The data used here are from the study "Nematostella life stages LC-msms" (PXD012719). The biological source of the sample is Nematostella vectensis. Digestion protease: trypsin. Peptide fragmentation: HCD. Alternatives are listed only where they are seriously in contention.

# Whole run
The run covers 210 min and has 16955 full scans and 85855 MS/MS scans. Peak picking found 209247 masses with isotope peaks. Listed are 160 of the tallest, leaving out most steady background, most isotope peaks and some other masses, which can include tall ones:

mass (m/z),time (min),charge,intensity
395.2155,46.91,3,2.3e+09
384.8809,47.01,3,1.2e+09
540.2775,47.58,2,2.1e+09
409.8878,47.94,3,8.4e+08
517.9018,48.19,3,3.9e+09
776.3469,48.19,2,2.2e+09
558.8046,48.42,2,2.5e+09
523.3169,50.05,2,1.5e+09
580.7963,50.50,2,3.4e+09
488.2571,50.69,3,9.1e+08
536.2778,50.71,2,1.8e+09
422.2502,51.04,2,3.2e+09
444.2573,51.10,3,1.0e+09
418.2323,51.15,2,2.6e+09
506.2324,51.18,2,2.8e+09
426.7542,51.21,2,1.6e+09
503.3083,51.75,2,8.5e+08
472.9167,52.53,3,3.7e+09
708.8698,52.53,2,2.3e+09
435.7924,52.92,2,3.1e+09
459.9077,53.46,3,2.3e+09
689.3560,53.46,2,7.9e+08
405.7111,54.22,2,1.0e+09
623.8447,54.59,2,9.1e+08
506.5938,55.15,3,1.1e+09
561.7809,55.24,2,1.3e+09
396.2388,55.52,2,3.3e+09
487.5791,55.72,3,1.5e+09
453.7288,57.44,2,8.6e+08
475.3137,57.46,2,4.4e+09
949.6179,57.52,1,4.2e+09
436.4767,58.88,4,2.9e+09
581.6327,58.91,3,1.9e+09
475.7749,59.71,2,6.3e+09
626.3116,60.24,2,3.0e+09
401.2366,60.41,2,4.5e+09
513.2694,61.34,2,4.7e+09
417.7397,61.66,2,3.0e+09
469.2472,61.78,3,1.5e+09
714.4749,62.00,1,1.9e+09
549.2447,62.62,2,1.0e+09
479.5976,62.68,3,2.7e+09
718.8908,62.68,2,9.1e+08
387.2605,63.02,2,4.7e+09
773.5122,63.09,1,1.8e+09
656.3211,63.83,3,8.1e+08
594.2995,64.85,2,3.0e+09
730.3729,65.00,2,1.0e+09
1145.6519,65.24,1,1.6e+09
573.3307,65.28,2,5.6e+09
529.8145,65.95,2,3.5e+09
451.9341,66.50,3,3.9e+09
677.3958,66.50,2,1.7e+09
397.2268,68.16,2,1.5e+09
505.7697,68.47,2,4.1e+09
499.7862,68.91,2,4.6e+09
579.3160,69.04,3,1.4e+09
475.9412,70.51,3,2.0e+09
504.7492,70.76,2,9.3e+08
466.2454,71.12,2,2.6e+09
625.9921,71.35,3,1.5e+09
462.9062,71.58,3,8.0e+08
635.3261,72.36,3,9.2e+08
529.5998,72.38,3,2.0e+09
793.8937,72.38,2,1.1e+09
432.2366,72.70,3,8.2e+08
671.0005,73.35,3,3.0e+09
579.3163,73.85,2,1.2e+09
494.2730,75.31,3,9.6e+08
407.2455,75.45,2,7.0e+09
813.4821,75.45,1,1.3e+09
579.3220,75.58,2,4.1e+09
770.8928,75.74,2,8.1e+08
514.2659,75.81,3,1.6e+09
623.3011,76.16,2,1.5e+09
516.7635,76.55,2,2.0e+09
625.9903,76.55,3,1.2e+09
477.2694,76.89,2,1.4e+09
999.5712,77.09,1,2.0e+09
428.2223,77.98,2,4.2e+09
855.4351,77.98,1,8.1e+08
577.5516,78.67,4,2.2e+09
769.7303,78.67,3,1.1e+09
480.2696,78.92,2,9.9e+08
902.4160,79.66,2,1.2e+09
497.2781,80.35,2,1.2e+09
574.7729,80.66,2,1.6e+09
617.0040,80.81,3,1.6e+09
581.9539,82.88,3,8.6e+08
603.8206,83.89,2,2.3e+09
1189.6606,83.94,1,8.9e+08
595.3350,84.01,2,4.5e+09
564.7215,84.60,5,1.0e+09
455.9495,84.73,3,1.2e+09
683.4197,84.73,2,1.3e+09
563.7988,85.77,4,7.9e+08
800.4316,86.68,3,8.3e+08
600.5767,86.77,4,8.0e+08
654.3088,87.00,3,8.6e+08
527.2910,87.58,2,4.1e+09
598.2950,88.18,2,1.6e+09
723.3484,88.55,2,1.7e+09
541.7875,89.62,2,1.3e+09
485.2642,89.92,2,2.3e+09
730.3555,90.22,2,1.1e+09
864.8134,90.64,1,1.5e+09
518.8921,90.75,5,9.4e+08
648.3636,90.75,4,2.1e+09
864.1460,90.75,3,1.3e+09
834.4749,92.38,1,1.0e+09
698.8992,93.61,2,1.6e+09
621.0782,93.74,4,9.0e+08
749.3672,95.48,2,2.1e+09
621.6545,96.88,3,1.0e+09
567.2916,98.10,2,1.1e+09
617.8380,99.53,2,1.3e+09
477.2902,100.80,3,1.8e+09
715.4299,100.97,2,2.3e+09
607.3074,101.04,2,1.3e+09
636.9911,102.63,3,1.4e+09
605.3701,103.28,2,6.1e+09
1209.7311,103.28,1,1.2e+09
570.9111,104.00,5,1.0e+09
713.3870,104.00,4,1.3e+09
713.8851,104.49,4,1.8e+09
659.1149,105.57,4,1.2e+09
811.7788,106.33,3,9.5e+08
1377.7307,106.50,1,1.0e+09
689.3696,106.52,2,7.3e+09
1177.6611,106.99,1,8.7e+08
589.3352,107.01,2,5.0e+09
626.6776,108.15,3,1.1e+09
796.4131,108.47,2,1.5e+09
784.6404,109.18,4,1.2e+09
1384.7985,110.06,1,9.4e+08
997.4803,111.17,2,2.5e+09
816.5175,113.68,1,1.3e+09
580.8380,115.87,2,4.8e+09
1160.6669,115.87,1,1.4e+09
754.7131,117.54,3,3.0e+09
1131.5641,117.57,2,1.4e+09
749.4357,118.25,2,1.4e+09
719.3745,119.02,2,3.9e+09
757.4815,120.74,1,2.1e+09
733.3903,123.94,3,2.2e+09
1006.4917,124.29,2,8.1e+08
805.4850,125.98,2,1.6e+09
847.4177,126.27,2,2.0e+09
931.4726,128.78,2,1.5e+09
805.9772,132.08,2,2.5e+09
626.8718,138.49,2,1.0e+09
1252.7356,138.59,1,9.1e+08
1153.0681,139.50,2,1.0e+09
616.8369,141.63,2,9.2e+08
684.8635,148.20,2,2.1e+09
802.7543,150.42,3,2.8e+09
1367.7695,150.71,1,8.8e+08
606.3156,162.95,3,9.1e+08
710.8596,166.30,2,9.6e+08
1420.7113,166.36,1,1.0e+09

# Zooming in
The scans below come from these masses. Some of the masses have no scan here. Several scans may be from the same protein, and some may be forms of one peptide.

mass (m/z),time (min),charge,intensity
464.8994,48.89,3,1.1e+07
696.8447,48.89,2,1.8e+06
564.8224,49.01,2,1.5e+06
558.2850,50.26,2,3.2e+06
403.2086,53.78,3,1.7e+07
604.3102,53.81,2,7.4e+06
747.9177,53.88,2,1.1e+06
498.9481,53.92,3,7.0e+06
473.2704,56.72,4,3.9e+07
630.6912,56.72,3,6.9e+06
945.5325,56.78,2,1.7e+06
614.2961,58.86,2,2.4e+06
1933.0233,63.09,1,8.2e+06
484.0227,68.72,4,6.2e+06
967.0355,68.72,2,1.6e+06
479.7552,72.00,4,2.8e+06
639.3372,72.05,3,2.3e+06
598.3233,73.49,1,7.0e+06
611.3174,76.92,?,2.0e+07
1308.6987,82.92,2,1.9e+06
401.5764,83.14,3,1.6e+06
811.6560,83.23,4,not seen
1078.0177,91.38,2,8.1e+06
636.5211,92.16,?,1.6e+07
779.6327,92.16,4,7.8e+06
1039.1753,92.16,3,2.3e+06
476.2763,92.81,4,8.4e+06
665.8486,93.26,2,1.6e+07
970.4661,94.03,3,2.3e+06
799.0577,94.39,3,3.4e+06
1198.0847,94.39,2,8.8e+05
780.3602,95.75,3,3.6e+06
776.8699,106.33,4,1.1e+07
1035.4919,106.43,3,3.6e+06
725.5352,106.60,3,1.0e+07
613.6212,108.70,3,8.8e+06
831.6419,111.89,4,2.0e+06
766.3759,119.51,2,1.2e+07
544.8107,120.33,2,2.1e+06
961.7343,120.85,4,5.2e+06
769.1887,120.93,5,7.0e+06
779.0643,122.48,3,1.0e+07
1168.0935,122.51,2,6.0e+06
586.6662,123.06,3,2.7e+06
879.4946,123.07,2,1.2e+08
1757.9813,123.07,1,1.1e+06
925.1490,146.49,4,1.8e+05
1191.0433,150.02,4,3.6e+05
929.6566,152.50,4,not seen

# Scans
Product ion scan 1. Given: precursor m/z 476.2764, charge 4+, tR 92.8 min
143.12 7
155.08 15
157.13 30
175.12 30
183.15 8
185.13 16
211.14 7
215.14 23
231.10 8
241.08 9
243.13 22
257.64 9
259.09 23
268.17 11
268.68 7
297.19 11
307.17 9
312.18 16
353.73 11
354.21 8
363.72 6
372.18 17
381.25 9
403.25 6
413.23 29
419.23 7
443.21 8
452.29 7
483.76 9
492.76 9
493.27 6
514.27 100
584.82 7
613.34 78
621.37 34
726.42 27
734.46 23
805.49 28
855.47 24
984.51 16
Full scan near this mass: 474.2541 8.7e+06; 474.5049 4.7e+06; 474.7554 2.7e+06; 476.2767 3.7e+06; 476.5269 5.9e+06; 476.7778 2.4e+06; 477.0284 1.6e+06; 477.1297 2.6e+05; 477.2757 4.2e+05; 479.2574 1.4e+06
Call: GPAKPLGLALEEIVTTHR
Match confidence: 99%
Source protein: IMD domain-containing protein (NEMVEDRAFT_v1g210210, A7SCN5)
Fragment assignments:
155.08 → b2+
157.13 → internal LA-CO
175.12 → y1+
183.15 → internal PL-CO
185.13 → internal LA
211.14 → internal PL
215.14 → internal LE-CO
231.10 → internal EE-CO
241.08 → internal EE-H2O
243.13 → internal LE
257.64 → y4++
259.09 → internal EE
268.17 → internal PLG
297.19 → internal PAK
307.17 → y5++
312.18 → y2+
354.21 → b4+
363.72 → y6++
372.18 → internal LEE
381.25 → internal PLGL
403.25 → b9++
413.23 → y3+
419.23 → y7-H2O++
443.21 → internal ALEE
452.29 → internal PLGLA
483.76 → y8-H2O++
492.76 → y8++
514.27 → y4+
584.82 → y10++
613.34 → y5+
621.37 → b7+
726.42 → y6+
734.46 → b8+
805.49 → b9+
855.47 → y7+
984.51 → y8+

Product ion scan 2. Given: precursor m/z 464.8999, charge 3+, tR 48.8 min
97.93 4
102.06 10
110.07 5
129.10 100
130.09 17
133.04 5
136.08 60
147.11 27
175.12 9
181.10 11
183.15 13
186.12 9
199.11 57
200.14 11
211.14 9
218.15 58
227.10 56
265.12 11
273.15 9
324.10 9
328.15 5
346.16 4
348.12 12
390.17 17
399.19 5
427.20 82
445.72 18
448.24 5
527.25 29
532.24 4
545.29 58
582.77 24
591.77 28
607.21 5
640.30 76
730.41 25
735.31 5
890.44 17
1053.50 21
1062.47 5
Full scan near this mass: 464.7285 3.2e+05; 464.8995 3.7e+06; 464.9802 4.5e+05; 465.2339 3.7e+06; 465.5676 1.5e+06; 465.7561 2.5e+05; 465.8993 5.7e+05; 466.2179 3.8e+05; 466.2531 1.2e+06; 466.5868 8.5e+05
Call: LPEYC[Carbamidomethyl]GKPTEAK
Match confidence: 99%
Source protein: Acid phosphatase (NEMVEDRAFT_v1g239170, A7RLP2)
Fragment assignments:
102.06 → imm(E)
129.10 → y1-H2O+
130.09 → y1-NH3+
133.04 → imm(C(cam))
136.08 → imm(Y)
147.11 → y1+
181.10 → internal PT-H2O
183.15 → a2+
186.12 → internal GK
199.11 → internal PT
200.14 → y2-H2O+
211.14 → b2+
218.15 → y2+
227.10 → internal PE
273.15 → y5++
324.10 → internal YC[Carbamidomethyl]
328.15 → internal PTE
346.16 → internal C[Carbamidomethyl]GK
390.17 → internal PEY
399.19 → internal PTEA
427.20 → y11+++
445.72 → y8++
448.24 → y4+
527.25 → y9++
545.29 → y5+
582.77 → y10-H2O++
591.77 → y10++
640.30 → y11++
730.41 → y7+
735.31 → internal PEYC[Carbamidomethyl]GK
890.44 → y8+
1053.50 → y9+

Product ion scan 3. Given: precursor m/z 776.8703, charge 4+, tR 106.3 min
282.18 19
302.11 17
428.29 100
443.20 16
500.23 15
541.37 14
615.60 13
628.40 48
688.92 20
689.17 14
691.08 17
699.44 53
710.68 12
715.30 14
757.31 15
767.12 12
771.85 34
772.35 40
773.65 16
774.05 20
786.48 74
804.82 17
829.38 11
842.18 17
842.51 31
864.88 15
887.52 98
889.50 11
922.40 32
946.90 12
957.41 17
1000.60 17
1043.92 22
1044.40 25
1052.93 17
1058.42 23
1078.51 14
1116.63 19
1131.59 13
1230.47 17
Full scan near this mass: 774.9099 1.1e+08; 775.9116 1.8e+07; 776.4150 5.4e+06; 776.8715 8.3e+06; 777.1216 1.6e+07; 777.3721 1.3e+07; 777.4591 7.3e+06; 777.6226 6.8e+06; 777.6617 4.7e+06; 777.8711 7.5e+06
Call: AAYHGPC[Carbamidomethyl]WDGDKAIWDC[Carbamidomethyl]TLTSASLPAIK
Match confidence: 99%
Source protein: Acid phosphatase (NEMVEDRAFT_v1g239170, A7RLP2)
Fragment assignments:
282.18 → internal LPA
302.11 → internal WD
428.29 → y4+
443.20 → b4+
500.23 → b5+
541.37 → y5+
628.40 → y6+
699.44 → y7+
715.30 → b13++
757.31 → b7+
771.85 → b14++
772.35 → b14++ iso1
786.48 → y8+
864.88 → b15++
887.52 → y9+
922.40 → b16++
1000.60 → y10+
1043.92 → b18-H2O++
1052.93 → b18++
1058.42 → b9+
1230.47 → b11+

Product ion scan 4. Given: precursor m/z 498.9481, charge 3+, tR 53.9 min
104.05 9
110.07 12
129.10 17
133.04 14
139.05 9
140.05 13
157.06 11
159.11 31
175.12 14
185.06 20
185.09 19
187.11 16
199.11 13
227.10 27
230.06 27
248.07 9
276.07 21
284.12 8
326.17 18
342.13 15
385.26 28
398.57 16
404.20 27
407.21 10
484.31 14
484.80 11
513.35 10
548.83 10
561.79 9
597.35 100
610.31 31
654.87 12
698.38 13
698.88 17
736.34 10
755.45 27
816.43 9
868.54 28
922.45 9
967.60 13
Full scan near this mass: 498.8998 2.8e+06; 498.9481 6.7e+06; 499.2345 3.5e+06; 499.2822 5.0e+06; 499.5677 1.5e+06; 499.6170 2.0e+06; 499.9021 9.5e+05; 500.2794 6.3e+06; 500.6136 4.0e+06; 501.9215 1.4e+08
Call: VSDPEVLNQKPIR
Match confidence: 99%
Source protein: Acid phosphatase (NEMVEDRAFT_v1g239170, A7RLP2)
Fragment assignments:
159.11 → a2+
175.12 → y1+
187.11 → b2+
199.11 → internal PE-CO
227.10 → internal PE
284.12 → b3-H2O+
326.17 → internal PEV
342.13 → internal DPE
385.26 → y3+
398.57 → y10+++
484.31 → y8++
513.35 → y4+
548.83 → y9++
597.35 → y10++
654.87 → y11++
698.38 → y12++
698.88 → y12++ iso1
755.45 → y6+
868.54 → y7+
967.60 → y8+

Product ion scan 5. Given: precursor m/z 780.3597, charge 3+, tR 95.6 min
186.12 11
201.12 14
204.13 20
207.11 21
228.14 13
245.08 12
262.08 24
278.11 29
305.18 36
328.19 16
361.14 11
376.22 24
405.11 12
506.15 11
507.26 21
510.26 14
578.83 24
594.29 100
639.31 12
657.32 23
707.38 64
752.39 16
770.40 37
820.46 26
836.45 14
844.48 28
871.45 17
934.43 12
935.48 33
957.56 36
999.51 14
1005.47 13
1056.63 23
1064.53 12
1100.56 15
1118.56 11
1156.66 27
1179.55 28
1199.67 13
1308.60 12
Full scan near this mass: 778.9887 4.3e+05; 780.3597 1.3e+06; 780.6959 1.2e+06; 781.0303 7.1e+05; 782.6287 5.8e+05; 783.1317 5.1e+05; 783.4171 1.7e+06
Call: GGKPDTTITC[Carbamidomethyl]EDEDLISMATGK
Match confidence: 99%
Source protein: Peroxisomal multifunctional enzyme type 2 (NEMVEDRAFT_v1g217427, A7STV7)
Fragment assignments:
186.12 → y2-H2O+
201.12 → internal IS
204.13 → y2+
245.08 → internal ED
262.08 → internal TC[Carbamidomethyl]
305.18 → y3+
376.22 → y4+
405.11 → internal C[Carbamidomethyl]ED
506.15 → internal TC[Carbamidomethyl]ED
507.26 → y5+
594.29 → y6+
639.31 → b7-H2O+
657.32 → b7+
707.38 → y7+
752.39 → b8-H2O+
770.40 → b8+
820.46 → y8+
871.45 → b9+
935.48 → y9+
1064.53 → y10+
1179.55 → y11+
1308.60 → y12+

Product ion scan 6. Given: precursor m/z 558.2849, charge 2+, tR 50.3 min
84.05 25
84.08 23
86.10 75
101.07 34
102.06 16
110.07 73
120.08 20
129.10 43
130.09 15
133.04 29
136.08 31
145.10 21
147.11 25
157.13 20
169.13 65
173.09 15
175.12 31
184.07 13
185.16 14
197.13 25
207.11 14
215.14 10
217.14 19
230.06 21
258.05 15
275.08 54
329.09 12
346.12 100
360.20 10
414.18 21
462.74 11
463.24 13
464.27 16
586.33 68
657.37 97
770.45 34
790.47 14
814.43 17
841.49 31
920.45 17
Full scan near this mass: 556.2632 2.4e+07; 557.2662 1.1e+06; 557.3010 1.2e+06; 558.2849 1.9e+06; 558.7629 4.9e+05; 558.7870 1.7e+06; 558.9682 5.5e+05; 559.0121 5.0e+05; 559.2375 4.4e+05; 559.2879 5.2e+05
Call: C[Carbamidomethyl]NAIAPVAGSR
Match confidence: 99%
Source protein: Peroxisomal multifunctional enzyme type 2 (NEMVEDRAFT_v1g217427, A7STV7)
Fragment assignments:
86.10 → imm(L/I)
133.04 → a1+
169.13 → internal PV-CO
175.12 → y1+
197.13 → internal PV
258.05 → b2-NH3+
275.08 → b2+
329.09 → b3-NH3+
346.12 → b3+
586.33 → y6+
657.37 → y7+
770.45 → y8+
841.49 → y9+

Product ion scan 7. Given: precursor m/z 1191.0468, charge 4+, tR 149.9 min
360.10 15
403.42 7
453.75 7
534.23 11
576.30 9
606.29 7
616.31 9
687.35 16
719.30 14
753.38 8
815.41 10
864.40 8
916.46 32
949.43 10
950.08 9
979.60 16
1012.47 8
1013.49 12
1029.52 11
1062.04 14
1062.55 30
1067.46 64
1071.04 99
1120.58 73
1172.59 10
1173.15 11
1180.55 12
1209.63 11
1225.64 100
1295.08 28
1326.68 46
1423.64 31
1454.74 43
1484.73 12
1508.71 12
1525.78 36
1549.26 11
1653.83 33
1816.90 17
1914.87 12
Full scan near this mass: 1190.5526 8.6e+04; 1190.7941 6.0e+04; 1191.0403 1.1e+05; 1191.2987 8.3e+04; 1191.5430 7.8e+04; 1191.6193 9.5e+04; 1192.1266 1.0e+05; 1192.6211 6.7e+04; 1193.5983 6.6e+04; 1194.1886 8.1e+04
Call: MLYNGELLKFPFC[Carbamidomethyl]DANPC[Carbamidomethyl]PMDQFEAYVNTIIPHNPAEDC[Carbamidomethyl]K at M+2
Match confidence: 40%
Other candidates: MLYNGELLKFPFC[Carbamidomethyl]DAN[Deamidated]PC[Carbamidomethyl]PMDQFEAYVNTIIPHNPAEDC[Carbamidomethyl]K at M+1 (10%); MLYN[Deamidated]GELLKFPFC[Carbamidomethyl]DANPC[Carbamidomethyl]PMDQFEAYVNTIIPHNPAEDC[Carbamidomethyl]K at M+1 (10%); something else (40%)
The extra dalton could be deamidation or an isotope peak.
Source protein: Acid phosphatase (NEMVEDRAFT_v1g239170, A7RLP2), if the peptide is right
Fragment assignments, assuming the first:
534.23 → y9++
719.30 → y6+
916.46 → b8-H2O+
949.43 → y24+++
1062.55 → b9+
1067.46 → y9+
1180.55 → y10+
1209.63 → b10+
1295.08 → y22++
1423.64 → y24++
1508.71 → y13+

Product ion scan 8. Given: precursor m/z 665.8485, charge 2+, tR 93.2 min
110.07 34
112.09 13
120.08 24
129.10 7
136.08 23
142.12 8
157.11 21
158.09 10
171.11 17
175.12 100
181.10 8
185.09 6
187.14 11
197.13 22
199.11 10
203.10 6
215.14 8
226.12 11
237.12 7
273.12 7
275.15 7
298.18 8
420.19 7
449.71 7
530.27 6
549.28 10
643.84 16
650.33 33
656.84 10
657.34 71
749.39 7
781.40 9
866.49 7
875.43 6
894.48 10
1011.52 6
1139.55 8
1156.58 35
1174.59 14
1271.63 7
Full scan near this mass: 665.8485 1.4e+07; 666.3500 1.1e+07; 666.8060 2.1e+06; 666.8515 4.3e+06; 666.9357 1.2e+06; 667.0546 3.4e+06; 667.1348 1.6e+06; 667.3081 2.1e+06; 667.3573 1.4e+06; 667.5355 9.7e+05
Call: RYTVFNLFDR
Match confidence: 75%
Other candidates: something else (25%)
Fragment assignments:
112.09 → imm(R-NH3)
120.08 → imm(F)
136.08 → imm(Y)
157.11 → y1-H2O+
158.09 → y1-NH3+
175.12 → y1+
273.12 → y2-NH3+
420.19 → y3-NH3+
650.33 → b5-NH3+
656.84 → p-H2O++
657.34 → p-NH3++
781.40 → b6+
866.49 → a7+
894.48 → b7+
1011.52 → y8+
1139.55 → b9-NH3+
1156.58 → b9+
1174.59 → y9+

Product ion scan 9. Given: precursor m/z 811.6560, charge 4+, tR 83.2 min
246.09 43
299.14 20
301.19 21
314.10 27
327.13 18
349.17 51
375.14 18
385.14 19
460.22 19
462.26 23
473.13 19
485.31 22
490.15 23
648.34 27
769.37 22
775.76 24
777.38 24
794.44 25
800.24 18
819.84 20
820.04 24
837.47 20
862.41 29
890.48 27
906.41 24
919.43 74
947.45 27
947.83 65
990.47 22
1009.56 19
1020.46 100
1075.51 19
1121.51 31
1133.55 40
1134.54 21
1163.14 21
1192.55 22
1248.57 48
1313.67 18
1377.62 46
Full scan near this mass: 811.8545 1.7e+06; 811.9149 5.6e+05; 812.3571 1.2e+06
Call: ESDAGDC[Carbamidomethyl]AIGHLTLEGYKQQELNGQILRK
Match confidence: 60%
Other candidates: something else (40%)
Source protein: Acid phosphatase (NEMVEDRAFT_v1g239170, A7RLP2), if the peptide is right
Fragment assignments:
314.10 → b3-H2O+
385.14 → b4-H2O+
775.76 → y20+++
890.48 → y23+++
947.83 → y25+++
1009.56 → y17++
1163.14 → y20++
Probably co-isolated: MNEDINEEWISDK, 2+, precursor 811.85. Ions: b2+ 246.09, y3+ 349.17, b3+ 375.14, y4+ 462.26, y6+ 777.38, y8+ 1020.46, y9+ 1133.55, y10+ 1248.57, y11+ 1377.62

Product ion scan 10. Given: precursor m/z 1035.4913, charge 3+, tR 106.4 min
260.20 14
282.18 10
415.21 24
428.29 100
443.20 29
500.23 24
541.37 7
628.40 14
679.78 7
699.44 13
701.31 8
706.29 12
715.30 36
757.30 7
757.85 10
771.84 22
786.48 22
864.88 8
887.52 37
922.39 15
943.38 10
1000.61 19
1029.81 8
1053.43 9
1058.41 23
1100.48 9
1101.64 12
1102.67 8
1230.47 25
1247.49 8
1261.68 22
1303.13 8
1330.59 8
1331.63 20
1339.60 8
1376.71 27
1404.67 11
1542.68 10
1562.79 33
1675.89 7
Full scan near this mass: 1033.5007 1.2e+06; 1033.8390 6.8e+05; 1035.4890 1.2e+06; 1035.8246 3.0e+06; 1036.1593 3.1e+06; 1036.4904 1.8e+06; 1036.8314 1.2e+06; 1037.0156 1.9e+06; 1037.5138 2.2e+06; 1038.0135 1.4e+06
Same neutral mass as scan 3, in a different charge state and at about the same time. The peaks in common include scan 3's b16++, y4+, y5+, y6+, y7+, y8+, y9+ and y10+.
Call: AAYHGPC[Carbamidomethyl]WDGDKAIWDC[Carbamidomethyl]TLTSASLPAIK
Match confidence: 99%
Source protein: Acid phosphatase (NEMVEDRAFT_v1g239170, A7RLP2)
Fragment assignments:
260.20 → y2+
282.18 → internal LPA
415.21 → a4+
428.29 → y4+
443.20 → b4+
500.23 → b5+
541.37 → y5+
628.40 → y6+
679.78 → b12++
699.44 → y7+
706.29 → b13-H2O++
715.30 → b13++
757.30 → b7+
771.84 → b14++
786.48 → y8+
864.88 → b15++
887.52 → y9+
922.39 → b16++
943.38 → b8+
1000.61 → y10+
1029.81 → p-NH3+++
1058.41 → b9+
1100.48 → b19-H2O++
1230.47 → b11+
1261.68 → y12+
1303.13 → y23++
1330.59 → b24-NH3++
1331.63 → y24++
1376.71 → y13+
1542.68 → b14+
1562.79 → y14+
1675.89 → y15+

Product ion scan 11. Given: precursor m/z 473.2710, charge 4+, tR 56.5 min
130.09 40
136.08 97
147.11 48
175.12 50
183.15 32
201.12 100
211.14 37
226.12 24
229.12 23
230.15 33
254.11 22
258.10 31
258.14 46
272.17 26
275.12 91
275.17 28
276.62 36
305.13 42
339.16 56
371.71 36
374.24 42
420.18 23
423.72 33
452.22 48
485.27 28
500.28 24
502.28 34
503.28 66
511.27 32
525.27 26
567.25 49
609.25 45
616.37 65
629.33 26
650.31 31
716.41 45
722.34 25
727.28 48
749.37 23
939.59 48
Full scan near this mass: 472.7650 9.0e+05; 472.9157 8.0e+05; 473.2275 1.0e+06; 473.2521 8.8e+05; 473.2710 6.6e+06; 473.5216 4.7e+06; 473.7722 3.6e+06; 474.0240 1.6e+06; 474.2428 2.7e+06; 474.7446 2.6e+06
Call: HHYNGITKPLLLEVQK
Match confidence: 99%
Source protein: Acid phosphatase (NEMVEDRAFT_v1g239170, A7RLP2)
Fragment assignments:
130.09 → y1-NH3+
136.08 → imm(Y)
147.11 → y1+
183.15 → internal PL-CO
201.12 → internal EV-CO
211.14 → internal PL
229.12 → internal EV
230.15 → internal TK
258.14 → y2-NH3+
275.12 → b2+
275.17 → y2+
276.62 → b4++
305.13 → b5++
374.24 → y3+
420.18 → b3-H2O+
485.27 → y4-H2O+
503.28 → y4+
609.25 → b5+
616.37 → y5+
722.34 → b6+
939.59 → y8+

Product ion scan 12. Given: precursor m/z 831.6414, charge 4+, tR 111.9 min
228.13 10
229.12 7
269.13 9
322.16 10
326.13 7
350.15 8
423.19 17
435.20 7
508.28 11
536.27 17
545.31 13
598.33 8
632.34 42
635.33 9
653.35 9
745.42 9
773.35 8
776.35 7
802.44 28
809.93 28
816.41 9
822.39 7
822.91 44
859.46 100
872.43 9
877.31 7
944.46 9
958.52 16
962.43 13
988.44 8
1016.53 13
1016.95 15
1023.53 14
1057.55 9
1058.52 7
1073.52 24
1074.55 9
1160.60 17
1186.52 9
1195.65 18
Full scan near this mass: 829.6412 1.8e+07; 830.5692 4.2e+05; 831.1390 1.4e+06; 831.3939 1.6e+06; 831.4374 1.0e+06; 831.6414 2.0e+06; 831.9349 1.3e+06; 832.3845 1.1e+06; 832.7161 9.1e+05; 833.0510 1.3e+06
Call: EVDPLVYNMSHEDPGNISYSDVGGLSEQIR at M+3
Match confidence: 80%
Other candidates: something else (20%)
Source protein: AAA+ ATPase domain-containing protein (NEMVEDRAFT_v1g215693, A7SQ60), if the peptide is right
Fragment assignments:
228.13 → internal NI
229.12 → b2+
269.13 → internal PGN
326.13 → b3-H2O+
423.19 → b4-H2O+
536.27 → b5-H2O+
545.31 → y4+
632.34 → y5+
635.33 → b6-H2O+
653.35 → b6+
745.42 → y6+
802.44 → y7+
816.41 → b7+
859.46 → y8+
958.52 → y9+
1160.60 → y11+

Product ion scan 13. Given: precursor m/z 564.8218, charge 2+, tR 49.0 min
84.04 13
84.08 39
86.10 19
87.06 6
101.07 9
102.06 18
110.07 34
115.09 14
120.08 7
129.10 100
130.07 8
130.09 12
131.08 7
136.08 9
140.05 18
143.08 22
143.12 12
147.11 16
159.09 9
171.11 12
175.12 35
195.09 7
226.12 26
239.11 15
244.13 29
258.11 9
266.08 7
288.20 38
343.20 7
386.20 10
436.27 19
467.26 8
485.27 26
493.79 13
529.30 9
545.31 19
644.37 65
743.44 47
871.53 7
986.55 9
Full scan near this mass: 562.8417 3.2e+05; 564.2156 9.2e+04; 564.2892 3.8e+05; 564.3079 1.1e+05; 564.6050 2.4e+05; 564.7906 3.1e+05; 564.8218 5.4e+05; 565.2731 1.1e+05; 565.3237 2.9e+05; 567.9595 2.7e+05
Call: AADKVVQEIR
Match confidence: 99%
Source protein: Peroxisomal multifunctional enzyme type 2 (NEMVEDRAFT_v1g217427, A7STV7)
Fragment assignments:
84.04 → imm(E-H2O)
84.08 → imm(K-NH3)
86.10 → imm(L/I)
101.07 → imm(Q)
102.06 → imm(E)
115.09 → a2+
143.08 → b2+
175.12 → y1+
244.13 → internal DK
258.11 → b3+
288.20 → y2+
343.20 → internal DKV
386.20 → b4+
436.27 → y7++
467.26 → b5-H2O+
485.27 → b5+
493.79 → y8++
529.30 → y9++
545.31 → y4+
644.37 → y5+
743.44 → y6+
871.53 → y7+
986.55 → y8+

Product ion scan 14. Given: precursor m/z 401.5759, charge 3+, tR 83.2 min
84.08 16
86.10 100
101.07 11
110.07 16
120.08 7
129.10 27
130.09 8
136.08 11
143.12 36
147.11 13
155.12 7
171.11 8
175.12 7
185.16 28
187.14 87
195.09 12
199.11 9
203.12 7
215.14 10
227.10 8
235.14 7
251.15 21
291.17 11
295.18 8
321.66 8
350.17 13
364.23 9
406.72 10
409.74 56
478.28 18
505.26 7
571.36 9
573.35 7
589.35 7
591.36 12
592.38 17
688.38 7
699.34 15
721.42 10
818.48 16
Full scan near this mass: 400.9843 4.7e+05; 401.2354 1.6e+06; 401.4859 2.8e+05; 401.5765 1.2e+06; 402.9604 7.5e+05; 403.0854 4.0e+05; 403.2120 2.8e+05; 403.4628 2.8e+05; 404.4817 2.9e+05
Call: TLGLPEGFKLK
Match confidence: 99%
Source protein: Acid phosphatase (NEMVEDRAFT_v1g239170, A7RLP2)
Fragment assignments:
84.08 → imm(K-NH3)
86.10 → imm(L/I)
120.08 → imm(F)
129.10 → y1-H2O+
130.09 → y1-NH3+
143.12 → internal LG-CO
147.11 → y1+
171.11 → internal LG
187.14 → a2+
199.11 → internal PE-CO
215.14 → b2+
227.10 → internal PE
409.74 → y7++
592.38 → y5+
721.42 → y6+
818.48 → y7+

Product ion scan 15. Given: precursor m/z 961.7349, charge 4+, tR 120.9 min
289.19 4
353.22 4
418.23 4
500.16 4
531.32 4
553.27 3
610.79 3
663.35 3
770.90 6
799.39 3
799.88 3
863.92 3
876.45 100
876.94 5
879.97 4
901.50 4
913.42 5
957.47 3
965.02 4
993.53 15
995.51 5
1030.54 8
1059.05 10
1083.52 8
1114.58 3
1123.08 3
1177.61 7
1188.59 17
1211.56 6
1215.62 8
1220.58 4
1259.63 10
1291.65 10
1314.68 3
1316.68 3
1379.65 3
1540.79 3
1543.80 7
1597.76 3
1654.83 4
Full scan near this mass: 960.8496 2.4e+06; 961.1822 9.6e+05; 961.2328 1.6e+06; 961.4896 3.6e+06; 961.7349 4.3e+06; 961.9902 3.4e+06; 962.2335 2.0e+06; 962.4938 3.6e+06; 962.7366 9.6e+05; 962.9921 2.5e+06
Call: LSGDYNPLHVDPAFAQMGGLSKPILHGLC[Carbamidomethyl]SLGYSAR at M+2
Match confidence: 90%
Source protein: Peroxisomal multifunctional enzyme type 2 (NEMVEDRAFT_v1g217427, A7STV7)
Fragment assignments:
553.27 → y5+
610.79 → y11++
799.39 → b15++
799.88 → b15++ iso1
879.97 → y16++
913.42 → y8+
965.02 → y18++
993.53 → y19++
1059.05 → y20++
1083.52 → y10+
1114.58 → y21-NH3++
1123.08 → y21++
1211.56 → b11+
1220.58 → y11+
1379.65 → b13+
1543.80 → y14+
1597.76 → b15+

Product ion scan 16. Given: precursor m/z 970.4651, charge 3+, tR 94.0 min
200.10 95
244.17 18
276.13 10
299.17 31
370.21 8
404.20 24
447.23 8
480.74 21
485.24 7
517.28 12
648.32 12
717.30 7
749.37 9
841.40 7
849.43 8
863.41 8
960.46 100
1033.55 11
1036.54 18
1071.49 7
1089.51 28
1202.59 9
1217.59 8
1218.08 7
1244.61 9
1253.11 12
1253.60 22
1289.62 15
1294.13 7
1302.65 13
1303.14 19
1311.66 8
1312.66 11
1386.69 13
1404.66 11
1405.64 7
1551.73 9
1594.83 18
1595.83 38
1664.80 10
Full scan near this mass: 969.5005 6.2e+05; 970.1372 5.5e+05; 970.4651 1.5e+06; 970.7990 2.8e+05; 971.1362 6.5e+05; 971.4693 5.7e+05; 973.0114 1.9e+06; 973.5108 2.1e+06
Call: unassigned

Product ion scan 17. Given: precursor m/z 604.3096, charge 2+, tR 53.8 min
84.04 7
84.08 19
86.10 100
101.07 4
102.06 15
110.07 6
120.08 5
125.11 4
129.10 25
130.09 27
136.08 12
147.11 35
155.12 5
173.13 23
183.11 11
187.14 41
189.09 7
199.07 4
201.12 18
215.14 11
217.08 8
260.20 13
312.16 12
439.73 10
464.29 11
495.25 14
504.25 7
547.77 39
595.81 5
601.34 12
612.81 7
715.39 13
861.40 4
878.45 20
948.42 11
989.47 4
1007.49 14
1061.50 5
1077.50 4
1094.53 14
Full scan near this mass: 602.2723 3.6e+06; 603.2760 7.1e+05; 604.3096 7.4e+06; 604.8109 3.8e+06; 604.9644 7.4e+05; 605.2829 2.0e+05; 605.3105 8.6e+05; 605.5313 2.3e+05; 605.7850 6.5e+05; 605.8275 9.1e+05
Call: LSEYNHGFLK
Match confidence: 99%
Source protein: Acid phosphatase (NEMVEDRAFT_v1g239170, A7RLP2)
Fragment assignments:
84.04 → imm(E-H2O)
84.08 → imm(K-NH3)
86.10 → imm(L/I)
102.06 → imm(E)
110.07 → imm(H)
120.08 → imm(F)
129.10 → y1-H2O+
130.09 → y1-NH3+
136.08 → imm(Y)
147.11 → y1+
173.13 → a2+
183.11 → b2-H2O+
189.09 → internal SE-CO
199.07 → internal SE-H2O
201.12 → b2+
217.08 → internal SE
260.20 → y2+
312.16 → b3-H2O+
439.73 → y7++
464.29 → y4+
495.25 → y8-H2O++
504.25 → y8++
547.77 → y9++
601.34 → y5+
715.39 → y6+
878.45 → y7+
948.42 → b8+
989.47 → y8-H2O+
1007.49 → y8+
1061.50 → b9+
1077.50 → y9-NH3+
1094.53 → y9+

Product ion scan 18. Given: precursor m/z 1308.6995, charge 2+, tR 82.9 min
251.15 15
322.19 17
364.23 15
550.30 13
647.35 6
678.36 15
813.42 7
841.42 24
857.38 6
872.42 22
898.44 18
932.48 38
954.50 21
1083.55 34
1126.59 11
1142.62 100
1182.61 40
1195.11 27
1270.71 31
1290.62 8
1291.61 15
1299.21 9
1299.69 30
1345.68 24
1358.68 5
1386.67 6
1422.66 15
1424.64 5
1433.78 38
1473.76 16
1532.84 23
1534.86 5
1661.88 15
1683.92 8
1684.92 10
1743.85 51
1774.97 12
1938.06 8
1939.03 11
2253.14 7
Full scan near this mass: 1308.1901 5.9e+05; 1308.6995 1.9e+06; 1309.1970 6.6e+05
Call: LLHGEQYLEVYKPLPTSGSITNR at M+1
Match confidence: 99%
Source protein: Peroxisomal multifunctional enzyme type 2 (NEMVEDRAFT_v1g217427, A7STV7)
Fragment assignments:
251.15 → internal LH
364.23 → b3+
550.30 → b5+
647.35 → y6+
678.36 → b6+
813.42 → a7+
841.42 → b7+
932.48 → y9+
954.50 → b8+
1083.55 → b9+
1126.59 → y20++
1142.62 → y11+
1182.61 → b10+
1195.11 → y21++
1270.71 → y12+
1299.21 → p-H2O++
1299.69 → p-NH3++
1345.68 → b11+
1433.78 → y13+
1473.76 → b12+
1532.84 → y14+
1661.88 → y15+
1683.92 → b14+
1684.92 → b14+ iso1
1774.97 → y16+
1938.06 → y17+

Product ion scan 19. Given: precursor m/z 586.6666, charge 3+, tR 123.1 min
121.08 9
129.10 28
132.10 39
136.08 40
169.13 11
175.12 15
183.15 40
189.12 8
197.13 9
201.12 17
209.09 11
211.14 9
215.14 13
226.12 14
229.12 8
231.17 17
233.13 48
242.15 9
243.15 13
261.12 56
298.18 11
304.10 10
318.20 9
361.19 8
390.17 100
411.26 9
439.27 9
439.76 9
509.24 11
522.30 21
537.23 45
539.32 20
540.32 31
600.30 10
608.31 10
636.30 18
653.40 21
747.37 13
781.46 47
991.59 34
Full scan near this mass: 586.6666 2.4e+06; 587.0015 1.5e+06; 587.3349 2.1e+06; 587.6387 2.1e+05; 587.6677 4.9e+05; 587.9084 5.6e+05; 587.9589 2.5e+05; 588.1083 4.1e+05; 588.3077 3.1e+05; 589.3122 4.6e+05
Call: NKPVTLQPIPYEFVI
Match confidence: 99%
Source protein: Large ribosomal subunit protein eL21 (NEMVEDRAFT_v1g237086, A7SBD1)
Fragment assignments:
132.10 → y1+
136.08 → imm(Y)
226.12 → b2-NH3+
231.17 → y2+
243.15 → b2+
298.18 → internal PVT
318.20 → b6-H2O++
390.17 → internal PYE
411.26 → internal PVTL
439.27 → b4+
439.76 → b8++
522.30 → b5-H2O+
537.23 → internal PYEF
539.32 → internal PVTLQ
540.32 → b5+
600.30 → internal PIPYE
653.40 → b6+
747.37 → internal PIPYEF
781.46 → b7+
991.59 → b9+

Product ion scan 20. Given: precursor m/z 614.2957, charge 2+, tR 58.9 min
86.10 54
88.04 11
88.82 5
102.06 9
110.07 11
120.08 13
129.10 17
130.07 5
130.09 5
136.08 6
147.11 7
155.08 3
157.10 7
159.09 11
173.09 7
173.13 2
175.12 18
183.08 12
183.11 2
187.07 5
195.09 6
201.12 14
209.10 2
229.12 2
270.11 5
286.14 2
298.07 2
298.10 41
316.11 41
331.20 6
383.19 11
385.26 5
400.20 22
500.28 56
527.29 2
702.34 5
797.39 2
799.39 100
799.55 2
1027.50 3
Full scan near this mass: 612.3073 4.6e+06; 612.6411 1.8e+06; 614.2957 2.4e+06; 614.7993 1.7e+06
Call: EADIPSDPVER
Match confidence: 99%
Source protein: lactoylglutathione lyase (NEMVEDRAFT_v1g236995, A7S7N5)
Fragment assignments:
86.10 → imm(L/I)
88.04 → imm(D)
102.06 → a1+
173.09 → a2+
175.12 → y1+
183.08 → b2-H2O+
187.07 → internal AD
201.12 → internal DI-CO
229.12 → internal DI
298.10 → b3-H2O+
316.11 → b3+
400.20 → y7++
500.28 → y4+
702.34 → y6+
799.39 → y7+
1027.50 → y9+

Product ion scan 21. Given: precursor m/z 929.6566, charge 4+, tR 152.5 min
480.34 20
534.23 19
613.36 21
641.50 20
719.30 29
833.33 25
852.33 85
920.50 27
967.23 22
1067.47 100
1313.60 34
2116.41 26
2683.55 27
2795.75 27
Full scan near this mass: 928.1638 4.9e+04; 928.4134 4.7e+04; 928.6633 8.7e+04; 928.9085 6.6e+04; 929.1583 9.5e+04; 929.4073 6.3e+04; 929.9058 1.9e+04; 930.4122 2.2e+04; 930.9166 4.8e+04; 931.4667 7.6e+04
Call: FPFC[Carbamidomethyl]DANPC[Carbamidomethyl]PM[Oxidation]DQFEAYVNTIIPHNPAEDC[Carbamidomethyl]K at M+2
Match confidence: 55%
Other candidates: something else (45%)
Source protein: Acid phosphatase (NEMVEDRAFT_v1g239170, A7RLP2), if the peptide is right
Fragment assignments:
534.23 → y9++
719.30 → y6+
852.33 → b7+
1067.47 → y9+

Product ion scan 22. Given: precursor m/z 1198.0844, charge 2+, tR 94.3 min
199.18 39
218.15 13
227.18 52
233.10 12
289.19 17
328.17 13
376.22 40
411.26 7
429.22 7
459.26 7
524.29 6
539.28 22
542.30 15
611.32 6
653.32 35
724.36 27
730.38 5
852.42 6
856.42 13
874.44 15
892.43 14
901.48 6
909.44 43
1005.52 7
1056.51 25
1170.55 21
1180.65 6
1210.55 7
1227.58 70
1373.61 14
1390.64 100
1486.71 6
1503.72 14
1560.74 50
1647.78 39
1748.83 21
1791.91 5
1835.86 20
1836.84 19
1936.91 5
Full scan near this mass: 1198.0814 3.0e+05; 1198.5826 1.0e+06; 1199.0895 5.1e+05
Call: IIMTTSTSGIYGNFGQANYSAAK
Match confidence: 99%
Source protein: Peroxisomal multifunctional enzyme type 2 (NEMVEDRAFT_v1g217427, A7STV7)
Fragment assignments:
199.18 → a2+
218.15 → y2+
227.18 → b2+
233.10 → internal MT
289.19 → y3+
376.22 → y4+
459.26 → b4+
539.28 → y5+
542.30 → b5-H2O+
653.32 → y6+
724.36 → y7+
730.38 → b7-H2O+
852.42 → y8+
874.44 → b9-H2O+
892.43 → b9+
909.44 → y9+
1005.52 → b10+
1056.51 → y10+
1170.55 → y11+
1210.55 → y12-NH3+
1227.58 → y12+
1373.61 → y13-NH3+
1390.64 → y13+
1486.71 → b14+
1503.72 → y14+
1560.74 → y15+
1647.78 → y16+
1748.83 → y17+
1835.86 → y18+
1936.91 → y19+

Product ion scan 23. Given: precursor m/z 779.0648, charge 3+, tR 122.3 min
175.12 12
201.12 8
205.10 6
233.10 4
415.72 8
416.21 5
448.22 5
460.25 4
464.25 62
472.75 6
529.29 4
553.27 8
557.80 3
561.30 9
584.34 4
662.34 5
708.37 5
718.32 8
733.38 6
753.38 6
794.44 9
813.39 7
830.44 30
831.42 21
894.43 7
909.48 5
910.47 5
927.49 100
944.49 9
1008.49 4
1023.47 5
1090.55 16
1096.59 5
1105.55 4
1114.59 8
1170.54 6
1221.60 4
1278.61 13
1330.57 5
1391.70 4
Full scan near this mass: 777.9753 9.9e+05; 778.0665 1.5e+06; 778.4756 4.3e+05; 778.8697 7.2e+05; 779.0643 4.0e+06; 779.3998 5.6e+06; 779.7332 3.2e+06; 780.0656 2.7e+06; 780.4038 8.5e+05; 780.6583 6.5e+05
Call: TMQSAQALILGMYPPATIASDR
Match confidence: 99%
Source protein: Acid phosphatase (NEMVEDRAFT_v1g239170, A7RLP2)
Fragment assignments:
175.12 → y1+
205.10 → a2+
233.10 → b2+
415.72 → y8++
448.22 → y4+
464.25 → y9++
561.30 → y5+
662.34 → y6+
718.32 → b7+
733.38 → y7+
813.39 → b8-H2O+
830.44 → y8+
909.48 → y9-H2O+
910.47 → y9-NH3+
927.49 → y9+
944.49 → b9+
1090.55 → y10+
1096.59 → b11-H2O+
1114.59 → b11+
1221.60 → y11+
1278.61 → y12+
1391.70 → y13+

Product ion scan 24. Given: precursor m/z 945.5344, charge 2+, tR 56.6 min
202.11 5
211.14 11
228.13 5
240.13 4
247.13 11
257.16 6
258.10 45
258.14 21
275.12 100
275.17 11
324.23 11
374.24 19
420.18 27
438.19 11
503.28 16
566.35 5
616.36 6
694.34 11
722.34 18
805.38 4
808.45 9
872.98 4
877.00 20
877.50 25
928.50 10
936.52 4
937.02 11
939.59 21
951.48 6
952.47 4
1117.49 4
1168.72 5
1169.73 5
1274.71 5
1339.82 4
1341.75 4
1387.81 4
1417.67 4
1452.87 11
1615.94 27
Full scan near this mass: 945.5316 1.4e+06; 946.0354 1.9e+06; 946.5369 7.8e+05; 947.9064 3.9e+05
Same neutral mass as scan 11, in a different charge state and at about the same time. Shared peaks include scan 11's b2+, b6+, y2+, y3+, y4+, y5+ and y8+.
Call: HHYNGITKPLLLEVQK
Match confidence: 99%
Source protein: Acid phosphatase (NEMVEDRAFT_v1g239170, A7RLP2)
Fragment assignments:
211.14 → internal PL
228.13 → internal VQ
247.13 → a2+
257.16 → y2-H2O+
258.14 → y2-NH3+
275.12 → b2+
275.17 → y2+
324.23 → internal PLL
374.24 → y3+
420.18 → b3-H2O+
438.19 → b3+
503.28 → y4+
566.35 → internal PLLLE
616.36 → y5+
694.34 → a6+
722.34 → b6+
805.38 → b7-H2O+
808.45 → b14++
877.00 → y15++
877.50 → y15++ iso1
936.52 → p-H2O++
937.02 → p-NH3++
939.59 → y8+
951.48 → b8+
1168.72 → y10+
1169.73 → y10+ iso1
1274.71 → b11+
1452.87 → y13+
1615.94 → y14+

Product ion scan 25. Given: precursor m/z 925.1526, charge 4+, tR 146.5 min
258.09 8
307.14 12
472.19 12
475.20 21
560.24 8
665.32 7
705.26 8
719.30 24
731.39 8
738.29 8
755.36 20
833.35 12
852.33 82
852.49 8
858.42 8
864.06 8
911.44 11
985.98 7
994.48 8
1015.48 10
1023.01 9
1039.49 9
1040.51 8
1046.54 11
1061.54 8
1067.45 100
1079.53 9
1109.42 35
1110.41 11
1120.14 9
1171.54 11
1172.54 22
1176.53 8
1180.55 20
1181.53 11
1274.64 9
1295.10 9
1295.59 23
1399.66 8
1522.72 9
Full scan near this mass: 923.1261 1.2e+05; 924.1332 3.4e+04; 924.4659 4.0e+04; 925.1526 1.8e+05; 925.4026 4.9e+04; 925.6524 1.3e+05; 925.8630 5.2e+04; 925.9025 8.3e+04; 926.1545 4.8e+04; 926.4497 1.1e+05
Call: FPFC[Carbamidomethyl]DANPC[Carbamidomethyl]PMDQFEAYVNTIIPHNPAEDC[Carbamidomethyl]K
Match confidence: 90%
Source protein: Acid phosphatase (NEMVEDRAFT_v1g239170, A7RLP2)
Fragment assignments:
258.09 → internal PC[Carbamidomethyl]
307.14 → y2+
472.19 → internal PMDQ
705.26 → internal PFC[Carbamidomethyl]DAN
719.30 → y6+
738.29 → b6+
833.35 → y7+
852.33 → b7+
985.98 → y17++
1067.45 → y9+
1109.42 → b9+
1172.54 → y20-NH3++
1180.55 → y10+
1295.10 → y22++
1295.59 → y22++ iso1

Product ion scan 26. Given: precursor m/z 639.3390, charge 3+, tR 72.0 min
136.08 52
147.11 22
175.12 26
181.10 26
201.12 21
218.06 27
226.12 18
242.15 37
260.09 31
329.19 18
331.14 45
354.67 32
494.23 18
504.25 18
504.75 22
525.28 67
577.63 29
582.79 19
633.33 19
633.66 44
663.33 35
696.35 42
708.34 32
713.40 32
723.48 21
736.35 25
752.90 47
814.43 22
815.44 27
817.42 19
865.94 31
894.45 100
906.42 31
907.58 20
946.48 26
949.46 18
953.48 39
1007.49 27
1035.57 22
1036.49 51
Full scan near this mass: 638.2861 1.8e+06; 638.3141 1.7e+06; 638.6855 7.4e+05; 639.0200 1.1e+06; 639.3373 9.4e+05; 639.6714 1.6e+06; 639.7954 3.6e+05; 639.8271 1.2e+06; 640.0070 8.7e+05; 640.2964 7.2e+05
Call: KGPELNLDAFATSSRPGR
Match confidence: 99%
Source protein: C2 domain-containing protein (NEMVEDRAFT_v1g242832, A7S4P7)
Fragment assignments:
175.12 → y1+
329.19 → y3+
525.28 → y10++
577.63 → y16+++
582.79 → y11++
633.33 → p-H2O+++
633.66 → p-NH3+++
696.35 → y13++
752.90 → y14++
817.42 → y15++
865.94 → y16++
894.45 → y17++

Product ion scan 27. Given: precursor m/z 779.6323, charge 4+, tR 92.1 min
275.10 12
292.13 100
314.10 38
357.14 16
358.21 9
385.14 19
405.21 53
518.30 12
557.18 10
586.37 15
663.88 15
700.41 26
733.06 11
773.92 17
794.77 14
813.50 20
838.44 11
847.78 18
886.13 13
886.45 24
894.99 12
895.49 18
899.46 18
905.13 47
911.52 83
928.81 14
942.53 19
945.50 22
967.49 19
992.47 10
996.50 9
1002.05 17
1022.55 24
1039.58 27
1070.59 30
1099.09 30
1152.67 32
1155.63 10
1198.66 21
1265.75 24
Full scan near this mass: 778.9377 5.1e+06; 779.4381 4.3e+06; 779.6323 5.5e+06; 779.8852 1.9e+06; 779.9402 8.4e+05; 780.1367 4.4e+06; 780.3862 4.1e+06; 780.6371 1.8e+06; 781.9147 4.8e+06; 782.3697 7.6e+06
Call: ESDAGDC[Carbamidomethyl]AIGHLTLEGYKQQELNGQILR
Match confidence: 99%
Source protein: Acid phosphatase (NEMVEDRAFT_v1g239170, A7RLP2)
Fragment assignments:
314.10 → b3-H2O+
385.14 → b4-H2O+
557.18 → b6-H2O+
586.37 → y5+
663.88 → y11++
700.41 → y6+
733.06 → y19+++
773.92 → y13++
813.50 → y7+
838.44 → y14++
847.78 → y22+++
886.13 → y23+++
886.45 → y23+++ iso1
894.99 → y15++
895.49 → y15++ iso1
905.13 → y24+++
928.81 → y25+++
942.53 → y8+
945.50 → y16++
1002.05 → y17++
1070.59 → y9+
1099.09 → y19++
1155.63 → y20++
1198.66 → y10+

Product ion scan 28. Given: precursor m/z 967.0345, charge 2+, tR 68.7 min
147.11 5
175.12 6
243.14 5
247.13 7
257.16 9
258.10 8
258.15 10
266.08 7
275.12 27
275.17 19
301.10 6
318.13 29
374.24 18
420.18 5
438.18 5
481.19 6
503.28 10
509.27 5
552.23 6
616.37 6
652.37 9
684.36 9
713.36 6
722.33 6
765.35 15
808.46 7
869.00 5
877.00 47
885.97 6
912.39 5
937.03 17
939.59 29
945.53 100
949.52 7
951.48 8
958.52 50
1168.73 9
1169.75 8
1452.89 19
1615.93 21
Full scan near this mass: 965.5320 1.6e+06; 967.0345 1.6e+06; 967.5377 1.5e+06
Compared with scan 11, this peptide measures about 43.00 Da heavier. The peaks in common include that scan's y1+, y2+, y3+, y4+, y5+ and y8+. Moved by the same mass: that scan's b2+ to 318.13, b6+ to 765.35.
Call: [Carbamyl]-HHYNGITKPLLLEVQK
Match confidence: 85%
Other candidates: something else (15%)
Source protein: Acid phosphatase (NEMVEDRAFT_v1g239170, A7RLP2)
Fragment assignments:
147.11 → y1+
243.14 → internal LE
257.16 → y2-H2O+
258.15 → y2-NH3+
275.17 → y2+
318.13 → b2+
374.24 → y3+
481.19 → b3+
503.28 → y4+
616.37 → y5+
765.35 → b6+
808.46 → y14++
877.00 → y15++
939.59 → y8+
958.52 → p-NH3++
1168.73 → y10+
1452.89 → y13+
1615.93 → y14+

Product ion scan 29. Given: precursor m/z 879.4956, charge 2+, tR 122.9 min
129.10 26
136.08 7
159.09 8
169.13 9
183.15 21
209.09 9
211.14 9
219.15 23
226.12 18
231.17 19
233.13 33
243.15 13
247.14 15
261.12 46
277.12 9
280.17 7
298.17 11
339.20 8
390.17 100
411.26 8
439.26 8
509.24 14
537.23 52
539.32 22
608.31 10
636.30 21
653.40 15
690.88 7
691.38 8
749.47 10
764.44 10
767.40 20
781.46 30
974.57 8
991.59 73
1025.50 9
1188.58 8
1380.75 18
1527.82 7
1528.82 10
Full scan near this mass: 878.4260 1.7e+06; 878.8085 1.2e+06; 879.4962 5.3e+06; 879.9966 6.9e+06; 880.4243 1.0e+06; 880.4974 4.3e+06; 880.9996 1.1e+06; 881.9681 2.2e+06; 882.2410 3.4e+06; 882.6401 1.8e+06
The same neutral mass as scan 19, at another charge and at about the same time. Shared peaks include scan 19's b2+, b4+, b6+, b7+, b9+ and y2+.
Call: NKPVTLQPIPYEFVI
Match confidence: 99%
Source protein: Large ribosomal subunit protein eL21 (NEMVEDRAFT_v1g237086, A7SBD1)
Fragment assignments:
136.08 → imm(Y)
226.12 → b2-NH3+
231.17 → y2+
243.15 → b2+
280.17 → internal PVT-H2O
298.17 → internal PVT
339.20 → internal LQP
390.17 → internal PYE
411.26 → internal PVTL
439.26 → b4+
537.23 → internal PYEF
539.32 → internal PVTLQ
653.40 → b6+
690.88 → b12++
691.38 → b12++ iso1
764.44 → b7-NH3+
767.40 → y6+
781.46 → b7+
974.57 → b9-NH3+
991.59 → b9+
1380.75 → b12+
1527.82 → b13+
1528.82 → b13+ iso1

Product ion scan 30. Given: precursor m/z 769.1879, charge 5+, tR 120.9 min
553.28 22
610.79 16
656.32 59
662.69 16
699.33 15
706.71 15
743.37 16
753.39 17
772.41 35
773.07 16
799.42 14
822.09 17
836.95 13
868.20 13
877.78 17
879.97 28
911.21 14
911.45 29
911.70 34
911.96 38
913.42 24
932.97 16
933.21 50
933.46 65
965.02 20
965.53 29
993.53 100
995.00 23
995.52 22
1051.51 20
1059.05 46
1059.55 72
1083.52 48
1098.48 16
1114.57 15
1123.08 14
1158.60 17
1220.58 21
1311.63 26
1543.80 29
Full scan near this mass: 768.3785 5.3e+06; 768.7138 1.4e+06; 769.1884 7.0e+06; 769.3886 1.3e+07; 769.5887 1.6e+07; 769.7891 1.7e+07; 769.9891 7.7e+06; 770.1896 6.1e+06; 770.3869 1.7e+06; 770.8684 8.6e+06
Call: LSGDYNPLHVDPAFAQMGGLSKPILHGLC[Carbamidomethyl]SLGYSAR
Match confidence: 90%
Source protein: Peroxisomal multifunctional enzyme type 2 (NEMVEDRAFT_v1g217427, A7STV7)
Fragment assignments:
553.28 → y5+
610.79 → y11++
662.69 → y19+++
753.39 → y7+
772.41 → y14++
877.78 → y25+++
879.97 → y16++
913.42 → y8+
965.02 → y18++
965.53 → y18++ iso1
993.53 → y19++
1059.05 → y20++
1059.55 → y20++ iso1
1083.52 → y10+
1114.57 → y21-NH3++
1123.08 → y21++
1158.60 → y22++
1220.58 → y11+
1543.80 → y14+

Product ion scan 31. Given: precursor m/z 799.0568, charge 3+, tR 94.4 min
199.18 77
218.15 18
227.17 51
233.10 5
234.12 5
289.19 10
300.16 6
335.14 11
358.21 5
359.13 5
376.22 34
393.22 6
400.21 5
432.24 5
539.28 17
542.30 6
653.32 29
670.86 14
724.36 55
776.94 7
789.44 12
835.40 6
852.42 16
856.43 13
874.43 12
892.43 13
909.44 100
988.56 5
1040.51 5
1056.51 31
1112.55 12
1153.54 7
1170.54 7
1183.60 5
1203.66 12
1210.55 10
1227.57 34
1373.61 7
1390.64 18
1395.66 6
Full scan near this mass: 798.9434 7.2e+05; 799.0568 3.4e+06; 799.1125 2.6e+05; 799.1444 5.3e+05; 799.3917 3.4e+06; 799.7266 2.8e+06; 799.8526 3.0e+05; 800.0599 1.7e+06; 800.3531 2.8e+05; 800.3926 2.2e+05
Same neutral mass as scan 22, at another charge and at about the same time. Recurring here: that scan's y5+, y6+, y7+, y8+, y9+, y10+, y12+ and y13+.
Call: IIMTTSTSGIYGNFGQANYSAAK
Match confidence: 99%
Source protein: Peroxisomal multifunctional enzyme type 2 (NEMVEDRAFT_v1g217427, A7STV7)
Fragment assignments:
199.18 → a2+
218.15 → y2+
227.17 → b2+
233.10 → internal MT
289.19 → y3+
335.14 → internal YGN
358.21 → b3+
376.22 → y4+
539.28 → y5+
542.30 → b5-H2O+
653.32 → y6+
724.36 → y7+
852.42 → y8+
874.43 → b9-H2O+
892.43 → b9+
909.44 → y9+
1056.51 → y10+
1210.55 → y12-NH3+
1227.57 → y12+
1373.61 → y13-NH3+
1390.64 → y13+

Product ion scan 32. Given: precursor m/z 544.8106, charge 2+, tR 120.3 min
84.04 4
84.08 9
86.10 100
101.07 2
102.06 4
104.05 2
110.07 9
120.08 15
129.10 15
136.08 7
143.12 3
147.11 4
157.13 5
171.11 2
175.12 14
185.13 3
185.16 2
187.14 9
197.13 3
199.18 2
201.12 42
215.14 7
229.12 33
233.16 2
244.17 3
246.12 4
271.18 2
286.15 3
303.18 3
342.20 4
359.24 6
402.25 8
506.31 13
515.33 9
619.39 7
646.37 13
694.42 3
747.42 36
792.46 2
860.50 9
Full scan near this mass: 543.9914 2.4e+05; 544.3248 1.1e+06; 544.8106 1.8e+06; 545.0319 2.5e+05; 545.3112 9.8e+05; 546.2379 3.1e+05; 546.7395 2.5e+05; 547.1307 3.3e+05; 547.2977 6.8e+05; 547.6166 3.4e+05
Call: DLITMLVQR
Match confidence: 99%
Source protein: DNA topoisomerase (ATP-hydrolyzing) (NEMVEDRAFT_v1g94148, A7RUU3)
Fragment assignments:
84.04 → imm(Q-NH3)
86.10 → imm(L/I)
101.07 → imm(Q)
104.05 → imm(M)
175.12 → y1+
187.14 → internal IT-CO
197.13 → internal IT-H2O
201.12 → a2+
215.14 → internal IT
229.12 → b2+
286.15 → y2-NH3+
303.18 → y2+
342.20 → b3+
402.25 → y3+
515.33 → y4+
646.37 → y5+
747.42 → y6+
860.50 → y7+

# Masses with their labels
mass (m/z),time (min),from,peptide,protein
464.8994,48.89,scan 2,LPEYC[Carbamidomethyl]GKPTEAK,Acid phosphatase (A7RLP2)
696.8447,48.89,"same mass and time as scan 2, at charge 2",LPEYC[Carbamidomethyl]GKPTEAK,Acid phosphatase (A7RLP2)
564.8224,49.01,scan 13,AADKVVQEIR,Peroxisomal multifunctional enzyme type 2 (A7STV7)
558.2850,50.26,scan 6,C[Carbamidomethyl]NAIAPVAGSR,Peroxisomal multifunctional enzyme type 2 (A7STV7)
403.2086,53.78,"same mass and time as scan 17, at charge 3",LSEYNHGFLK,Acid phosphatase (A7RLP2)
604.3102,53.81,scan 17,LSEYNHGFLK,Acid phosphatase (A7RLP2)
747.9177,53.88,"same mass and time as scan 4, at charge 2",VSDPEVLNQKPIR,Acid phosphatase (A7RLP2)
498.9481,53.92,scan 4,VSDPEVLNQKPIR,Acid phosphatase (A7RLP2)
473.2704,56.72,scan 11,HHYNGITKPLLLEVQK,Acid phosphatase (A7RLP2)
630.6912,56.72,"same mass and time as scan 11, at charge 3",HHYNGITKPLLLEVQK,Acid phosphatase (A7RLP2)
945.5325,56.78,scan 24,HHYNGITKPLLLEVQK,Acid phosphatase (A7RLP2)
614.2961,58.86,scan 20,EADIPSDPVER,lactoylglutathione lyase (A7S7N5)
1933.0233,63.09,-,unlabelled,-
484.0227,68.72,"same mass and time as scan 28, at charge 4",[Carbamyl]-HHYNGITKPLLLEVQK,Acid phosphatase (A7RLP2)
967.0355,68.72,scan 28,[Carbamyl]-HHYNGITKPLLLEVQK,Acid phosphatase (A7RLP2)
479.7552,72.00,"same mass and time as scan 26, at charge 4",KGPELNLDAFATSSRPGR,C2 domain-containing protein (A7S4P7)
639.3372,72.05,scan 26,KGPELNLDAFATSSRPGR,C2 domain-containing protein (A7S4P7)
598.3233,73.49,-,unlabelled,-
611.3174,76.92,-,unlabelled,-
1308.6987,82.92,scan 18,LLHGEQYLEVYKPLPTSGSITNR at M+1,Peroxisomal multifunctional enzyme type 2 (A7STV7)
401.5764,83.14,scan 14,TLGLPEGFKLK,Acid phosphatase (A7RLP2)
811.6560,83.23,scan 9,ESDAGDC[Carbamidomethyl]AIGHLTLEGYKQQELNGQILRK (uncertain),"Acid phosphatase (A7RLP2), if the peptide is right"
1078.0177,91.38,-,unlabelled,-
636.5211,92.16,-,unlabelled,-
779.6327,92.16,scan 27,ESDAGDC[Carbamidomethyl]AIGHLTLEGYKQQELNGQILR,Acid phosphatase (A7RLP2)
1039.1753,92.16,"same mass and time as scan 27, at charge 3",ESDAGDC[Carbamidomethyl]AIGHLTLEGYKQQELNGQILR,Acid phosphatase (A7RLP2)
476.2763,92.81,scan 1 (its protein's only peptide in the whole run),GPAKPLGLALEEIVTTHR,IMD domain-containing protein (A7SCN5) (rests on one peptide)
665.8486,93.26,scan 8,RYTVFNLFDR (uncertain),-
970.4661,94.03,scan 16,unlabelled,-
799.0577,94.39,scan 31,IIMTTSTSGIYGNFGQANYSAAK,Peroxisomal multifunctional enzyme type 2 (A7STV7)
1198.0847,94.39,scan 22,IIMTTSTSGIYGNFGQANYSAAK,Peroxisomal multifunctional enzyme type 2 (A7STV7)
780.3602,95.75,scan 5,GGKPDTTITC[Carbamidomethyl]EDEDLISMATGK,Peroxisomal multifunctional enzyme type 2 (A7STV7)
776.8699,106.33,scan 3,AAYHGPC[Carbamidomethyl]WDGDKAIWDC[Carbamidomethyl]TLTSASLPAIK,Acid phosphatase (A7RLP2)
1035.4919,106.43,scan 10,AAYHGPC[Carbamidomethyl]WDGDKAIWDC[Carbamidomethyl]TLTSASLPAIK,Acid phosphatase (A7RLP2)
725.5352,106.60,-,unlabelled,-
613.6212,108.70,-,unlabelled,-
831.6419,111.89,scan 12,EVDPLVYNMSHEDPGNISYSDVGGLSEQIR at M+3 (uncertain),"AAA+ ATPase domain-containing protein (A7SQ60), if the peptide is right"
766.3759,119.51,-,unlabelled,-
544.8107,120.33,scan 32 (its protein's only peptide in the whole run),DLITMLVQR,DNA topoisomerase (ATP-hydrolyzing) (A7RUU3) (rests on one peptide)
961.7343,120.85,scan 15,LSGDYNPLHVDPAFAQMGGLSKPILHGLC[Carbamidomethyl]SLGYSAR at M+2,Peroxisomal multifunctional enzyme type 2 (A7STV7)
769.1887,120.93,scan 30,LSGDYNPLHVDPAFAQMGGLSKPILHGLC[Carbamidomethyl]SLGYSAR,Peroxisomal multifunctional enzyme type 2 (A7STV7)
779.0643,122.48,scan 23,TMQSAQALILGMYPPATIASDR,Acid phosphatase (A7RLP2)
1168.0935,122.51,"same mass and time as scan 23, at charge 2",TMQSAQALILGMYPPATIASDR,Acid phosphatase (A7RLP2)
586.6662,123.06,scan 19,NKPVTLQPIPYEFVI,Large ribosomal subunit protein eL21 (A7SBD1)
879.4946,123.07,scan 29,NKPVTLQPIPYEFVI,Large ribosomal subunit protein eL21 (A7SBD1)
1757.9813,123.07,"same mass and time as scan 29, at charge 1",NKPVTLQPIPYEFVI,Large ribosomal subunit protein eL21 (A7SBD1)
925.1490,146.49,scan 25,FPFC[Carbamidomethyl]DANPC[Carbamidomethyl]PMDQFEAYVNTIIPHNPAEDC[Carbamidomethyl]K,Acid phosphatase (A7RLP2)
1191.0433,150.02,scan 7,MLYNGELLKFPFC[Carbamidomethyl]DANPC[Carbamidomethyl]PMDQFEAYVNTIIPHNPAEDC[Carbamidomethyl]K at M+2 (only a guess),"Acid phosphatase (A7RLP2), if the peptide is right"
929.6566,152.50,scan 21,FPFC[Carbamidomethyl]DANPC[Carbamidomethyl]PM[Oxidation]DQFEAYVNTIIPHNPAEDC[Carbamidomethyl]K at M+2 (uncertain),"Acid phosphatase (A7RLP2), if the peptide is right"

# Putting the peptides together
- Scans 2, 3, 4, 10, 11, 14, 17, 23, 24, 25, 27 and 28: 9 peptides of Acid phosphatase (NEMVEDRAFT_v1g239170, A7RLP2). These scans cover residues 23-45, 59-86, 107-134, 162-183, 209-218, 224-239 and 410-453 of its 460 residues. Scans 7, 9 and 21 may belong here too.
- Scans 5, 6, 13, 15, 18, 22, 30 and 31: 6 peptides of Peroxisomal multifunctional enzyme type 2 (NEMVEDRAFT_v1g217427, A7STV7). These scans cover residues 55-64, 147-169, 190-200, 395-417, 499-534 and 670-691 of its 725 residues.